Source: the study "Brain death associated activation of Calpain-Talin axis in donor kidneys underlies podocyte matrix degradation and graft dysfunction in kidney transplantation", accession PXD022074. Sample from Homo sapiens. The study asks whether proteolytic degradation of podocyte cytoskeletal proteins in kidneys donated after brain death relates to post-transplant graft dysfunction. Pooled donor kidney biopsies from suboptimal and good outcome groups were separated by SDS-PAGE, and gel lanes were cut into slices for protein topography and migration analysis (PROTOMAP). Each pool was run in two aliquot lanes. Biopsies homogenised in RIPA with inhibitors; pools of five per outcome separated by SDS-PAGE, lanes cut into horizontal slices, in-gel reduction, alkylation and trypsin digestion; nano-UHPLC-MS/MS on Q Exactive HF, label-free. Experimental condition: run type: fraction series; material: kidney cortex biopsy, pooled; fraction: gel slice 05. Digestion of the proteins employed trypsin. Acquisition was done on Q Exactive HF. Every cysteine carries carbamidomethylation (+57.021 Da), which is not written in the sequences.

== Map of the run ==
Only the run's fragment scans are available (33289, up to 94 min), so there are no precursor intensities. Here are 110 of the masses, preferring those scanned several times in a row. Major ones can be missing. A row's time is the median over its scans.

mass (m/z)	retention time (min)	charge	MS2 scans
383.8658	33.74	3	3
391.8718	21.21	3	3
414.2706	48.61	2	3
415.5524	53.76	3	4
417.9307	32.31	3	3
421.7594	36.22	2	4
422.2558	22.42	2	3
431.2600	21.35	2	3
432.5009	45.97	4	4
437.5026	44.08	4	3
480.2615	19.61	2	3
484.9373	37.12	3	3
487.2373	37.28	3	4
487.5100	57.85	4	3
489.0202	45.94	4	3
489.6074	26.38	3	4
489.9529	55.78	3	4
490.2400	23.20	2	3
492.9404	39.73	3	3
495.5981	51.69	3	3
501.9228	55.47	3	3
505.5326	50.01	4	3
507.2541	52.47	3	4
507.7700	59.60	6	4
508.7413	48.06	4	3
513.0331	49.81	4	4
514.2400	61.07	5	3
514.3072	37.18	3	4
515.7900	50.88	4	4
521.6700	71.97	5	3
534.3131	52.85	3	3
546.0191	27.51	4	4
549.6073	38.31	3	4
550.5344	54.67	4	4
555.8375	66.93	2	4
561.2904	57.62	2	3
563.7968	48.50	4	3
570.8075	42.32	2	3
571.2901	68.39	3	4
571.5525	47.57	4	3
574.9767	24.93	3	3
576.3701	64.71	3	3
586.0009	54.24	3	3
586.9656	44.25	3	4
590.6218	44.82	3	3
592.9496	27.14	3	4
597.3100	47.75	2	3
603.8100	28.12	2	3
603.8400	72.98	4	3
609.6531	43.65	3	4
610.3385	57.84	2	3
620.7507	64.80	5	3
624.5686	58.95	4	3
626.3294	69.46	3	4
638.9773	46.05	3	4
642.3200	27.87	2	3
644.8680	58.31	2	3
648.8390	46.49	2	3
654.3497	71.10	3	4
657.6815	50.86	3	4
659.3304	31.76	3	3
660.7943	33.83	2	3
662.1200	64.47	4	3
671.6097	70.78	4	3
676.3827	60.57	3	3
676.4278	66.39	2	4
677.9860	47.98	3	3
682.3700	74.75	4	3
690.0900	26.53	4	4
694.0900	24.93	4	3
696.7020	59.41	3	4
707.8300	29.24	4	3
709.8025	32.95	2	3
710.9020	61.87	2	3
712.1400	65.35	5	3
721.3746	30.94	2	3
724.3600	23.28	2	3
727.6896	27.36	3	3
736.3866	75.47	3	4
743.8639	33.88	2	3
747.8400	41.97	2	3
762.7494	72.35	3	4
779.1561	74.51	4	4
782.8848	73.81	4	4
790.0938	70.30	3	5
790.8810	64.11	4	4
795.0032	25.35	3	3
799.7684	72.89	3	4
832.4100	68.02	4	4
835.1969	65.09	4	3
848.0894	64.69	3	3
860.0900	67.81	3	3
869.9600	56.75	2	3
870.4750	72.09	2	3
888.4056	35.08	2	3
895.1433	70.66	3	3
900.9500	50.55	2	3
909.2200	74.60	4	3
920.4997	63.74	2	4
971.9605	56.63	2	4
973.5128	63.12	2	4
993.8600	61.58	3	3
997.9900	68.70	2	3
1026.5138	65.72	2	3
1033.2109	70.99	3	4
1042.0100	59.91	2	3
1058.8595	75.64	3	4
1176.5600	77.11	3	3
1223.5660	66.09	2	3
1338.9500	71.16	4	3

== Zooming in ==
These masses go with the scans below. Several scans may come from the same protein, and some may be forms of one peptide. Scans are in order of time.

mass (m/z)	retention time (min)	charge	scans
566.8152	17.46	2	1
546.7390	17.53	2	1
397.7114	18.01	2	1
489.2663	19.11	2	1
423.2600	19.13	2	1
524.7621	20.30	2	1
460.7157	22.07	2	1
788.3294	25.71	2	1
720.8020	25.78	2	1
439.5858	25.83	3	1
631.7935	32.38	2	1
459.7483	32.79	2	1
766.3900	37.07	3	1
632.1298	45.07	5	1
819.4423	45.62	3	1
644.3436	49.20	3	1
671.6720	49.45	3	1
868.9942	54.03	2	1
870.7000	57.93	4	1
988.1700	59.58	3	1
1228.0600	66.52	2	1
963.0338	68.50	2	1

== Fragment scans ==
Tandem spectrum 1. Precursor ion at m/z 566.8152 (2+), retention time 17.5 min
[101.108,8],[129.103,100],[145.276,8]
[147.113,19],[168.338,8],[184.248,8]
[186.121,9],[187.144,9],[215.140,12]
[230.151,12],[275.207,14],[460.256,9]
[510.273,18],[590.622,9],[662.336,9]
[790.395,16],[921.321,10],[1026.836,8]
Explained peaks:
y1: 147.113
y2: 275.207
y5: 662.336
y6: 790.395
y8²⁺: 510.273
b2: 215.140
y1-H2O: 129.103
a2: 187.144
imm. K: 101.108
Peptide: LTKQEEEKK
Estimated confidence: 99%
Not ruled out: -
Protein: Early endosome antigen 1 (EEA1, Q15075)

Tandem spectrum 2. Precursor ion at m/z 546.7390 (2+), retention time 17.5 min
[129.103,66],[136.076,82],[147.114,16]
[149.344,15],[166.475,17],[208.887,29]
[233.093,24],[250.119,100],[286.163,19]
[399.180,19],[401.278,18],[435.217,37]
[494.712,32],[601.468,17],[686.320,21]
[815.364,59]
Explained peaks:
y1: 147.114
y5: 435.217
y7: 686.320
y8: 815.364
y1-H2O: 129.103
y8-H2O²⁺: 399.180
a2: 250.119
imm. Y: 136.076
Peptide: NYENHSSGGK
Estimated confidence: 90%
Not ruled out: -
Protein: Cell surface hyaluronidase CEMIP2 (CEMIP2, Q9UHN6)

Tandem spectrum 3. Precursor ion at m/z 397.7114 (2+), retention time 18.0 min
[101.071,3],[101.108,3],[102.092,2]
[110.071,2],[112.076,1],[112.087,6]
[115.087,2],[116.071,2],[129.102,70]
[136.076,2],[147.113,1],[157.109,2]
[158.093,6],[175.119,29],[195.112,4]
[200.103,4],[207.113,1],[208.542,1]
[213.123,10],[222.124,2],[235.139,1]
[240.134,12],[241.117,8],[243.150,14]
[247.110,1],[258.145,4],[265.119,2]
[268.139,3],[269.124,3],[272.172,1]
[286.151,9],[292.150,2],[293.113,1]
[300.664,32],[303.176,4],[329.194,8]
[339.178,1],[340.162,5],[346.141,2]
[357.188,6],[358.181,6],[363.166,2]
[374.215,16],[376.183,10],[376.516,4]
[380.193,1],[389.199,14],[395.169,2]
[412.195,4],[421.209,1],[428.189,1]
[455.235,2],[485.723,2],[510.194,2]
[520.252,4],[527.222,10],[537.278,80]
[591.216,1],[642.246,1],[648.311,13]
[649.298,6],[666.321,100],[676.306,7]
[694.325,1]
Explained peaks:
y1: 175.119
y2: 303.176
y3: 374.215
y4: 537.278
b3: 258.145
b4: 421.209
y1-H2O: 157.109
y1-NH3: 158.093
y2-NH3: 286.151
y3-NH3: 357.188
y4-NH3: 520.252
b3-H2O: 240.134
prec-NH3²⁺: 389.199
internal-YAQ: 363.166
imm. Q: 101.071
imm. R-NH3: 112.087
imm. Y: 136.076
Peptide: LSGYAQR
Estimated confidence: 40%
Not ruled out: other (prob. 60%)
Protein: [F-actin]-monooxygenase MICAL3 (MICAL3, Q7RTP6), if the peptide is right

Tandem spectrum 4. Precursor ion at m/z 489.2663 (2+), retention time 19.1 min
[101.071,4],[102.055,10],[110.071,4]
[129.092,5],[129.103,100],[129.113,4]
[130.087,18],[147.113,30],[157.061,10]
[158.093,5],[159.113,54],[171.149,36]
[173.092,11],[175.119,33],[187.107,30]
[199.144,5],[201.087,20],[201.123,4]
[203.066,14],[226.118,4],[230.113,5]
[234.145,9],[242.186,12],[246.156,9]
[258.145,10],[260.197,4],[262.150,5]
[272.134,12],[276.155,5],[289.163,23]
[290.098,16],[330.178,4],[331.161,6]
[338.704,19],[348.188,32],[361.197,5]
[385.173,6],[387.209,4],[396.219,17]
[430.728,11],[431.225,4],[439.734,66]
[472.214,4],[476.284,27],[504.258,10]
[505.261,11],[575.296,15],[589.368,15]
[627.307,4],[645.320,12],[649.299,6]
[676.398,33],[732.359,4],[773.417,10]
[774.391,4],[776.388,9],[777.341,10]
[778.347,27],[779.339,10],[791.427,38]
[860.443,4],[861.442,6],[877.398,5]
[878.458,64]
Explained peaks:
y1: 147.113
y2: 234.145
y3: 348.188
y4: 476.284
y5: 589.368
y6: 676.398
y6²⁺: 338.704
y7: 791.427
y7²⁺: 396.219
y8: 878.458
y8²⁺: 439.734
b2: 187.107
y1-H2O: 129.103
y1-NH3: 130.087
y3-H2O: 330.178
y3-NH3: 331.161
y7-H2O: 773.417
y7-H2O²⁺: 387.209
y8-H2O: 860.443
y8-H2O²⁺: 430.728
y8-NH3²⁺: 431.225
a2: 159.113
internal-SL: 201.123
internal-SD: 203.066
internal-LK: 242.186
internal-SDS: 290.098
Peptide: VSDSLKNSK
Estimated confidence: 99%
Not ruled out: -
Protein: Early endosome antigen 1 (EEA1, Q15075)

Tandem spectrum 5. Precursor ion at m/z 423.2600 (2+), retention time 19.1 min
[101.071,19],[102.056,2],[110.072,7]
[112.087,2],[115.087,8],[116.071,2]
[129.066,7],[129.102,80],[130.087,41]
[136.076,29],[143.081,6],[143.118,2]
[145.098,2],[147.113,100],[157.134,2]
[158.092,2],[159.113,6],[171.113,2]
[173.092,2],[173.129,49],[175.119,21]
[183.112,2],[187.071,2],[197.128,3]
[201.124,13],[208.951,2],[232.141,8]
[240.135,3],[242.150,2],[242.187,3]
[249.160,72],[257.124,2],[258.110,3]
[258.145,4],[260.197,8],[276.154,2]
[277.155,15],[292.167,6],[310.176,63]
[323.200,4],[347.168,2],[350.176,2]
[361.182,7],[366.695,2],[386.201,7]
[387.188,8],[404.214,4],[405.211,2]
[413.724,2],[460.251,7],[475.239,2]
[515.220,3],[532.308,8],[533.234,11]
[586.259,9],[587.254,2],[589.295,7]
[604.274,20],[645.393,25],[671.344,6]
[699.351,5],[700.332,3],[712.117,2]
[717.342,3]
Explained peaks:
y1: 147.113
y2: 276.154
y3: 404.214
y4: 532.308
y5: 645.393
y5²⁺: 323.200
b2: 201.124
y1-H2O: 129.102
y1-NH3: 130.087
y2-H2O: 258.145
y3-H2O: 386.201
y3-NH3: 387.188
b2-H2O: 183.112
a2: 173.129
imm. Q: 101.071
imm. E: 102.056
Peptide: TVLKQEK
Estimated confidence: 98%
Not ruled out: -
Protein: Superkiller complex protein 3 (SKIC3, Q6PGP7)

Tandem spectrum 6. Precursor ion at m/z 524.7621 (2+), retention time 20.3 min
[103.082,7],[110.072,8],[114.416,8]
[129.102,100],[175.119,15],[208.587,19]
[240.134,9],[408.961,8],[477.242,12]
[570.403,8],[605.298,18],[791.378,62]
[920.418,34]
Explained peaks:
y1: 175.119
y4: 477.242
y5: 605.298
y6: 791.378
y7: 920.418
b2-H2O: 240.134
Peptide: KEWQSSQR
Estimated confidence: 99%
Not ruled out: -
Protein: Early endosome antigen 1 (EEA1, Q15075)

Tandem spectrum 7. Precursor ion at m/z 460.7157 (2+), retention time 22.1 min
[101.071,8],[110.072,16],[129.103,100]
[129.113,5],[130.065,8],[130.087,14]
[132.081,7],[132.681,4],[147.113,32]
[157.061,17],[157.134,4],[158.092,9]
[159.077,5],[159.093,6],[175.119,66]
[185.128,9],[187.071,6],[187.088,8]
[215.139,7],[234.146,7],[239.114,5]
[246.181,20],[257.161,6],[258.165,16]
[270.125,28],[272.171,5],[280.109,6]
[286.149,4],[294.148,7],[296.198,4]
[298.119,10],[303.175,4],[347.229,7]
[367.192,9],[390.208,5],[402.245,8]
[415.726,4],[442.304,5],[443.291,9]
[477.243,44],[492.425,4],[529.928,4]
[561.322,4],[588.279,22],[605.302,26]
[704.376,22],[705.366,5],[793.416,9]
Compared with scan 6, this peptide measures about 128.09 Da lighter. Shared peaks include scan 6's y1, y4 and y5.
Explained peaks:
y1: 175.119
y2: 303.175
y3: 390.208
y4: 477.243
y5: 605.302
y1-NH3: 158.092
y2-NH3: 286.149
y5-NH3: 588.279
y5-H2O²⁺: 294.148
b2-H2O: 298.119
imm. Q: 101.071
imm. R: 129.113
imm. W: 159.093
Peptide: EWQSSQR
Estimated confidence: 99%
Not ruled out: -
Protein: Early endosome antigen 1 (EEA1, Q15075)

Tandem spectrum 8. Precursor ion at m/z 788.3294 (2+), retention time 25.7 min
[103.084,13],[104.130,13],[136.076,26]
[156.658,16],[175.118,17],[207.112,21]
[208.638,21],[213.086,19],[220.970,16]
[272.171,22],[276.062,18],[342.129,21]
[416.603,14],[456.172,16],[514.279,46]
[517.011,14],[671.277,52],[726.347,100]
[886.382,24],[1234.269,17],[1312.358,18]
Explained peaks:
y1: 175.118
y2: 272.171
y4: 514.279
y6: 726.347
y7: 886.382
y11²⁺: 671.277
a2: 207.112
internal-PD: 213.086
internal-PDE: 342.129
internal-PDEN: 456.172
imm. Y: 136.076
Peptide: YAPDENCPDQNPR
Estimated confidence: 99%
Not ruled out: -
Protein: Cell surface hyaluronidase CEMIP2 (CEMIP2, Q9UHN6)

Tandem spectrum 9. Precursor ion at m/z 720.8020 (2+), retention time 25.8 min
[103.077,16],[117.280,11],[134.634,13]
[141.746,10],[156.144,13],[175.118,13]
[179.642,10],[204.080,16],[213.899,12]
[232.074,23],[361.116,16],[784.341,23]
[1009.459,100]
Explained peaks:
y1: 175.118
y6: 784.341
y8: 1009.459
b2: 232.074
b3: 361.116
a2: 204.080
Peptide: ACEAPQACQSYR
Estimated confidence: 90%
Not ruled out: -
Protein: Thrombospondin type-1 domain-containing protein 7A (THSD7A, Q9UPZ6)

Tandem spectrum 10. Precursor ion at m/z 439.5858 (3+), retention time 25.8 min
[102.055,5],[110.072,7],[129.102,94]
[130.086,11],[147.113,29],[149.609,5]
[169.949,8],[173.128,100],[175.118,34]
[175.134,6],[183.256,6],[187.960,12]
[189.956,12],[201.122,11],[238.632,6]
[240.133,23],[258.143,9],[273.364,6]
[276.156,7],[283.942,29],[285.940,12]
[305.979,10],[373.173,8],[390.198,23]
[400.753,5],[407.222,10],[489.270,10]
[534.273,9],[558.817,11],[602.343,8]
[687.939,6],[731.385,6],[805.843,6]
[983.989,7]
Explained peaks:
y1: 147.113
y2: 276.156
y3: 390.198
y4: 489.270
y5: 602.343
y6: 731.385
y9²⁺: 558.817
b2: 201.122
y1-H2O: 129.102
y1-NH3: 130.086
y2-H2O: 258.143
y3-NH3: 373.173
a2: 173.128
imm. E: 102.055
Peptide: SLKEKELVNEK
Estimated confidence: 99%
Not ruled out: -
Protein: Early endosome antigen 1 (EEA1, Q15075)

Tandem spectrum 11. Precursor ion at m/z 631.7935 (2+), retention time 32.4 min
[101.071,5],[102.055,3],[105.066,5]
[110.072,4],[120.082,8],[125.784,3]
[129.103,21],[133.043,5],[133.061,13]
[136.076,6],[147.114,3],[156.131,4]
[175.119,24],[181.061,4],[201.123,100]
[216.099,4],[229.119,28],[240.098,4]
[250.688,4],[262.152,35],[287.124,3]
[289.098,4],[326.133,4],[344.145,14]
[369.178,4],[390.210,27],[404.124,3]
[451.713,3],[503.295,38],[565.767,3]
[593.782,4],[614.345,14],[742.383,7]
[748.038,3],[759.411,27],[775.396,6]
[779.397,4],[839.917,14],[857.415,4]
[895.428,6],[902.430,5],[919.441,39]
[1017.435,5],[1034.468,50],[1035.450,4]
Explained peaks:
y1: 175.119
y2: 262.152
y3: 390.210
y4: 503.295
y6: 759.411
y7: 919.441
y8: 1034.468
b2: 229.119
b3: 344.145
y6-NH3: 742.383
y7-NH3²⁺: 451.713
y8-NH3: 1017.435
y9-NH3²⁺: 565.767
b3-H2O: 326.133
a2: 201.123
internal-QS: 216.099
internal-CQ: 289.098
internal-DCQ: 404.124
imm. Q: 101.071
imm. C(cam): 133.043
Peptide: DLDCQQLQSR
Estimated confidence: 99%
Not ruled out: -
Protein: Early endosome antigen 1 (EEA1, Q15075)

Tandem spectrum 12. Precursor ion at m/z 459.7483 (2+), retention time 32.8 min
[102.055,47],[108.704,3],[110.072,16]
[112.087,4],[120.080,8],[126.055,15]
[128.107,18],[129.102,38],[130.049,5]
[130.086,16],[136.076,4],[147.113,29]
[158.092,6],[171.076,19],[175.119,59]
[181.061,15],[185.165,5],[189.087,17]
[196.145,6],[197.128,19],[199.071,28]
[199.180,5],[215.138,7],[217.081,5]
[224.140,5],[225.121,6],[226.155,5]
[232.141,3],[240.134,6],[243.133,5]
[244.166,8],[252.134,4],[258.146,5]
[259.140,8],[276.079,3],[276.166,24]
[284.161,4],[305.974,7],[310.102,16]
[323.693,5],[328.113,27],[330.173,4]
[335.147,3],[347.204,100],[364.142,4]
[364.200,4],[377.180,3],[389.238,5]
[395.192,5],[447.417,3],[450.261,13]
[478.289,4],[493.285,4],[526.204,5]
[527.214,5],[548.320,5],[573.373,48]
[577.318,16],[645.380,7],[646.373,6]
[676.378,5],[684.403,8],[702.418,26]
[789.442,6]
Explained peaks:
y1: 175.119
y2: 276.166
y3: 347.204
y5: 573.373
y6: 702.418
y7: 789.442
b2: 217.081
y1-NH3: 158.092
y2-NH3: 259.140
y3-NH3: 330.173
y6-H2O: 684.403
b2-H2O: 199.071
b3-H2O: 328.113
a1: 102.055
a2: 189.087
internal-EL-CO: 215.138
internal-EL: 243.133
imm. R-NH3: 112.087
Peptide: ESELLATR
Estimated confidence: 99%
Not ruled out: -
Protein: Early endosome antigen 1 (EEA1, Q15075) (or a close relative)

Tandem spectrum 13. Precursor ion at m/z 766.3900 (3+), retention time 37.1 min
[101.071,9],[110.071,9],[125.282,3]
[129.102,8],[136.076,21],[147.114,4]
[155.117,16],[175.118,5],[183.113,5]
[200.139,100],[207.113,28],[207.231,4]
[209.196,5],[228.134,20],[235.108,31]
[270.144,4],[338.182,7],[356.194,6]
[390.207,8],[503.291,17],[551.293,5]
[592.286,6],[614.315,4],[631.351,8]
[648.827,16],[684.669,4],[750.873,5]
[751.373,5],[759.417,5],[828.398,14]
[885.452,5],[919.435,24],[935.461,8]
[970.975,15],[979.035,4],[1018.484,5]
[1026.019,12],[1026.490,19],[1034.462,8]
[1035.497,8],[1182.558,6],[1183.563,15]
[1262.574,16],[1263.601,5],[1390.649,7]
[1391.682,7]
Explained peaks:
y1: 175.118
y3: 390.207
y4: 503.291
y5: 631.351
y6: 759.417
y7: 919.435
y8: 1034.462
y10: 1262.574
y13²⁺: 828.398
y15²⁺: 935.461
y16²⁺: 970.975
b2: 228.134
b3: 356.194
y5-NH3: 614.315
y17-NH3²⁺: 1026.490
b3-H2O: 338.182
a2: 200.139
imm. Q: 101.071
imm. H: 110.071
Peptide: NIQATLHQKDLDCQQLQSR at M+1
Estimated confidence: 98%
Not ruled out: -
Protein: Early endosome antigen 1 (EEA1, Q15075)

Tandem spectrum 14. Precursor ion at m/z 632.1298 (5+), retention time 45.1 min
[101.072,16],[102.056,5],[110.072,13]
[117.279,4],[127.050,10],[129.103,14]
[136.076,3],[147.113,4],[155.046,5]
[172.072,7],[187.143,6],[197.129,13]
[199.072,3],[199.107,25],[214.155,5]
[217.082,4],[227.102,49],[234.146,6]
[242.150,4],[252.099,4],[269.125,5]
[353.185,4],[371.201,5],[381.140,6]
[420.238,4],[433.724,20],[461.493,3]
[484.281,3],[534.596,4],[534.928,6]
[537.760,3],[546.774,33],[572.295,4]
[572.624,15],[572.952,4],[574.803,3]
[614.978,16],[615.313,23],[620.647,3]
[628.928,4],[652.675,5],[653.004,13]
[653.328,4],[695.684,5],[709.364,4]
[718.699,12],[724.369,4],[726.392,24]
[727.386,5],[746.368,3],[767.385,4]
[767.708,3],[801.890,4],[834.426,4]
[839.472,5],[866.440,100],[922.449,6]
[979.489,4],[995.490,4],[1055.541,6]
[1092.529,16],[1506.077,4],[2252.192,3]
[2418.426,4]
Explained peaks:
y1: 147.113
y2: 234.146
y3: 371.201
y4: 484.281
y6: 726.392
y7: 839.472
y7²⁺: 420.238
y9: 1055.541
b2: 242.150
y1-H2O: 129.103
y6-NH3: 709.364
b3-NH3: 353.185
b13-NH3²⁺: 801.890
b15-NH3²⁺: 922.449
a1: 101.072
a2: 214.155
imm. E: 102.056
imm. H: 110.072
Peptide: QLQQQREEKEQHGLQLQSEINQLHSK
Estimated confidence: 90%
Not ruled out: -
Protein: Early endosome antigen 1 (EEA1, Q15075)

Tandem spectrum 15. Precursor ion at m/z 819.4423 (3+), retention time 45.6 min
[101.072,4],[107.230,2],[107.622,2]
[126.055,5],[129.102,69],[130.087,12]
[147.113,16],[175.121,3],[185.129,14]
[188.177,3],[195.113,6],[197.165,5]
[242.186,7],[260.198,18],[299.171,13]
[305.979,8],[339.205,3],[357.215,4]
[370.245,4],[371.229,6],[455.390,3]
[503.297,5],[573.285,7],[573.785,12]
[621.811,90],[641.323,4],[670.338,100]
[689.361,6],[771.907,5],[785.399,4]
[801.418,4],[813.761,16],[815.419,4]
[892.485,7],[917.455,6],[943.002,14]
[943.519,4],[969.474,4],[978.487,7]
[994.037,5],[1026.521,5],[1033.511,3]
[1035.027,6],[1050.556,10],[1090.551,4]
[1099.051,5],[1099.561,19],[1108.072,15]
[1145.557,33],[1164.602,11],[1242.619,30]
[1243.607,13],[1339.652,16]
Explained peaks:
y1: 147.113
y2: 260.198
y13²⁺: 771.907
y16²⁺: 892.485
y17²⁺: 943.002
y19²⁺: 1050.556
y20²⁺: 1108.072
y21²⁺: 1164.602
b2: 242.186
b3: 357.215
b8: 815.419
b18²⁺: 978.487
b19²⁺: 1035.027
b20²⁺: 1099.051
y1-H2O: 129.102
y1-NH3: 130.087
y3-H2O: 370.245
y3-NH3: 371.229
y20-NH3²⁺: 1099.561
b3-H2O: 339.205
b18-H2O²⁺: 969.474
b19-NH3²⁺: 1026.521
b20-NH3²⁺: 1090.551
prec-NH3³⁺: 813.761
internal-AVQ: 299.171
imm. Q: 101.072
Peptide: KLDNTTAAVQELGRENQSLQIK
Estimated confidence: 99%
Not ruled out: -
Protein: Early endosome antigen 1 (EEA1, Q15075)

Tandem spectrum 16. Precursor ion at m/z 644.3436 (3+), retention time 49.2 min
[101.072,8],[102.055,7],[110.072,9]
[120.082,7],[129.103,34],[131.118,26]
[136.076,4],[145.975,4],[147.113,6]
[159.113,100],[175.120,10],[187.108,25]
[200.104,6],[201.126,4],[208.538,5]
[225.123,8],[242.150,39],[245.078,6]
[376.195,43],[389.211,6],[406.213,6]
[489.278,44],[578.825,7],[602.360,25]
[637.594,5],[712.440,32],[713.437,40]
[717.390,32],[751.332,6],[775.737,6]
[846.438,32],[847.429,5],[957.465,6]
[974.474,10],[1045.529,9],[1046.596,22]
Explained peaks:
y1: 175.120
y3: 376.195
y4: 489.278
y5: 602.360
y6: 717.390
y7: 846.438
y9: 1045.529
b2: 187.108
y8-NH3: 957.465
a2: 159.113
internal-AQ: 200.104
internal-LS: 201.126
internal-ED: 245.078
imm. Q: 101.072
imm. E: 102.055
Peptide: SVEEKLSLAQEDLISNR
Estimated confidence: 99%
Not ruled out: -
Protein: Early endosome antigen 1 (EEA1, Q15075)

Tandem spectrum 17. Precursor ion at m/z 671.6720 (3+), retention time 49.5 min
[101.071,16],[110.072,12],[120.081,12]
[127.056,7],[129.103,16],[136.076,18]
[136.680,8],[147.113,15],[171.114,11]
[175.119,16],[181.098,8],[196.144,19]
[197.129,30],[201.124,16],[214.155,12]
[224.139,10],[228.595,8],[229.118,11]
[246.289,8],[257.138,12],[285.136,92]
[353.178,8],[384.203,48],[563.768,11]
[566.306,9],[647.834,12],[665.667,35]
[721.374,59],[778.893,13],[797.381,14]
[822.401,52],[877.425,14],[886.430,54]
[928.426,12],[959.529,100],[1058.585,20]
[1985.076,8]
Explained peaks:
y1: 175.119
y10²⁺: 566.306
y11²⁺: 647.834
y12²⁺: 721.374
y13²⁺: 778.893
y14²⁺: 822.401
y15²⁺: 886.430
y15-H2O²⁺: 877.425
b2-H2O: 224.139
b3-NH3: 353.178
a1: 101.071
a2: 214.155
prec-H2O³⁺: 665.667
imm. F: 120.081
imm. Y: 136.076
Peptide: QLQSDFYGRESELLATR
Estimated confidence: 90%
Not ruled out: -
Protein: Early endosome antigen 1 (EEA1, Q15075)

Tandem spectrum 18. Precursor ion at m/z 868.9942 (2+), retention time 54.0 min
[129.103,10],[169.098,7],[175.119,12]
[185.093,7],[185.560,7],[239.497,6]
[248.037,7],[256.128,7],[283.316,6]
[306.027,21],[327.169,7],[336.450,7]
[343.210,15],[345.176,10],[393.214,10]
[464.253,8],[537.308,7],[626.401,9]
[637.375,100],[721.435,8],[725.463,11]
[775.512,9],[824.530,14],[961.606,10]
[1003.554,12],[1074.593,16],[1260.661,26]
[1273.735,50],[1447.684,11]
Explained peaks:
y1: 175.119
y3: 343.210
y6: 626.401
y7: 725.463
y8: 824.530
y9: 961.606
y13: 1273.735
y13²⁺: 637.375
b4: 393.214
b5: 464.253
internal-AP: 169.098
Peptide: (pyro)-QLAPAPGGTHVVALVPAR
Estimated confidence: 90%
Not ruled out: -
Protein: WD repeat-containing protein 81 (WDR81, Q562E7)

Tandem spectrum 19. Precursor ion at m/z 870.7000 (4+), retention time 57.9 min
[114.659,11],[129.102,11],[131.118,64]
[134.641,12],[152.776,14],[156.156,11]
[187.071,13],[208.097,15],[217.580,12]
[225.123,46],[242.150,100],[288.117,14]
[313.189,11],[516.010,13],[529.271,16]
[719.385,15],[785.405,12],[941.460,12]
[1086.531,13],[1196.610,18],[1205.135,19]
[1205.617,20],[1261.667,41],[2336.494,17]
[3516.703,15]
Explained peaks:
y6: 719.385
y20²⁺: 1205.135
y21²⁺: 1261.667
b2: 242.150
b3: 313.189
y1-H2O: 129.102
y20-NH3²⁺: 1196.610
b2-NH3: 225.123
internal-GE: 187.071
internal-GET: 288.117
Peptide: IQAGEGETAVLNQLQEKNHTLQEQVTQLTEK at M+2
Estimated confidence: 45%
Not ruled out: IQAGEGETAVLN(deam)QLQEKNHTLQEQVTQLTEK at M+1 (prob. 5%); other (prob. 50%)
The 1 Da shift has two readings: isotope or deamidation.
Protein: Early endosome antigen 1 (EEA1, Q15075), if the peptide is right

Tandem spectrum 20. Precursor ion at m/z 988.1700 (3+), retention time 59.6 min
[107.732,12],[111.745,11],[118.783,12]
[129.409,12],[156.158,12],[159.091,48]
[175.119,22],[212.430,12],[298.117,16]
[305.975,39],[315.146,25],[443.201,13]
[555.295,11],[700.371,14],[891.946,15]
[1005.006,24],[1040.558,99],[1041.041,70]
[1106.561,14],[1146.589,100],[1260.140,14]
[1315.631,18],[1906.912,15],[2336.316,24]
Explained peaks: no assignments
Peptide: none found

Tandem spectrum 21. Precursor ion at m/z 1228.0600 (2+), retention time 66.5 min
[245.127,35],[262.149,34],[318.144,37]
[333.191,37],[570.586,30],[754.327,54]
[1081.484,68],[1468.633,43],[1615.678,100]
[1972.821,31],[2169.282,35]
Explained peaks:
y2: 262.149
y3: 333.191
y6: 754.327
y9: 1081.484
y12: 1468.633
y2-NH3: 245.127
b3-H2O: 318.144
Peptide: FSTM(ox)PFLFCNINNVCNFASR
Estimated confidence: 90%
Not ruled out: -
Protein: Collagen alpha-1(IV) chain (COL4A1, P02462)

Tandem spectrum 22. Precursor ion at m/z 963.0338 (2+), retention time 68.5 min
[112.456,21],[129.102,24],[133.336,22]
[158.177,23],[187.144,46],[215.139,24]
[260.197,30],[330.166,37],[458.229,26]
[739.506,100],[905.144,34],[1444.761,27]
Explained peaks:
y2: 260.197
y7: 739.506
b2: 215.139
b3: 330.166
b4: 458.229
y1-H2O: 129.102
a2: 187.144
Peptide: TLDQISDADNIPGLLVLK
Estimated confidence: 90%
Not ruled out: -
Protein: Superkiller complex protein 3 (SKIC3, Q6PGP7)

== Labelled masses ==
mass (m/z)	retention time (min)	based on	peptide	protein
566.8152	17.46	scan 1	LTKQEEEKK	EEA1
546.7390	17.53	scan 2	NYENHSSGGK	CEMIP2
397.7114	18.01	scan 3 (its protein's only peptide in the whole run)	LSGYAQR (only a guess)	MICAL3, if the peptide is right (rests on one peptide)
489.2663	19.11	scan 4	VSDSLKNSK	EEA1
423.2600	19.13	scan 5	TVLKQEK	SKIC3
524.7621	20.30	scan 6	KEWQSSQR	EEA1
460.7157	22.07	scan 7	EWQSSQR	EEA1
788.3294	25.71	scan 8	YAPDENCPDQNPR	CEMIP2
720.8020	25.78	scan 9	ACEAPQACQSYR	THSD7A
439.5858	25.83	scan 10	SLKEKELVNEK	EEA1
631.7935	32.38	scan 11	DLDCQQLQSR	EEA1
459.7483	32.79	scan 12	ESELLATR	EEA1 (or a close relative)
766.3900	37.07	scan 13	NIQATLHQKDLDCQQLQSR at M+1	EEA1
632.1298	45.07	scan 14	QLQQQREEKEQHGLQLQSEINQLHSK	EEA1
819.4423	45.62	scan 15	KLDNTTAAVQELGRENQSLQIK	EEA1
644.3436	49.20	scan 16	SVEEKLSLAQEDLISNR	EEA1
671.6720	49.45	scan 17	QLQSDFYGRESELLATR	EEA1
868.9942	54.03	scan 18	(pyro)-QLAPAPGGTHVVALVPAR	WDR81
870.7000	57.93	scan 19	IQAGEGETAVLNQLQEKNHTLQEQVTQLTEK at M+2 (only a guess)	EEA1, if the peptide is right
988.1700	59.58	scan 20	not assigned	-
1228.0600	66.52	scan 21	FSTM(ox)PFLFCNINNVCNFASR	COL4A1
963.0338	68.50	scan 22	TLDQISDADNIPGLLVLK	SKIC3

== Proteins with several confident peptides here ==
- Scans 1, 4, 6, 7, 10, 11, 12, 13, 14, 15, 16 and 17: 12 peptides of Early endosome antigen 1 (EEA1, Q15075). These scans cover residues 334-352, 397-422, 802-810, 865-873, 1030-1046, 1051-1067, 1113-1123, 1255-1262 and 1319-1340 of its 1411 residues. 1 of the peptides could also come from a close relative. Scan 19 may belong here too.
- Scans 2 and 8: 2 peptides of Cell surface hyaluronidase CEMIP2 (CEMIP2, Q9UHN6). These scans cover residues 107-119 and 367-376 of its 1383 residues.
- Scans 5 and 22: 2 peptides of Superkiller complex protein 3 (SKIC3, Q6PGP7). These scans cover residues 31-37 and 375-392 of its 1564 residues.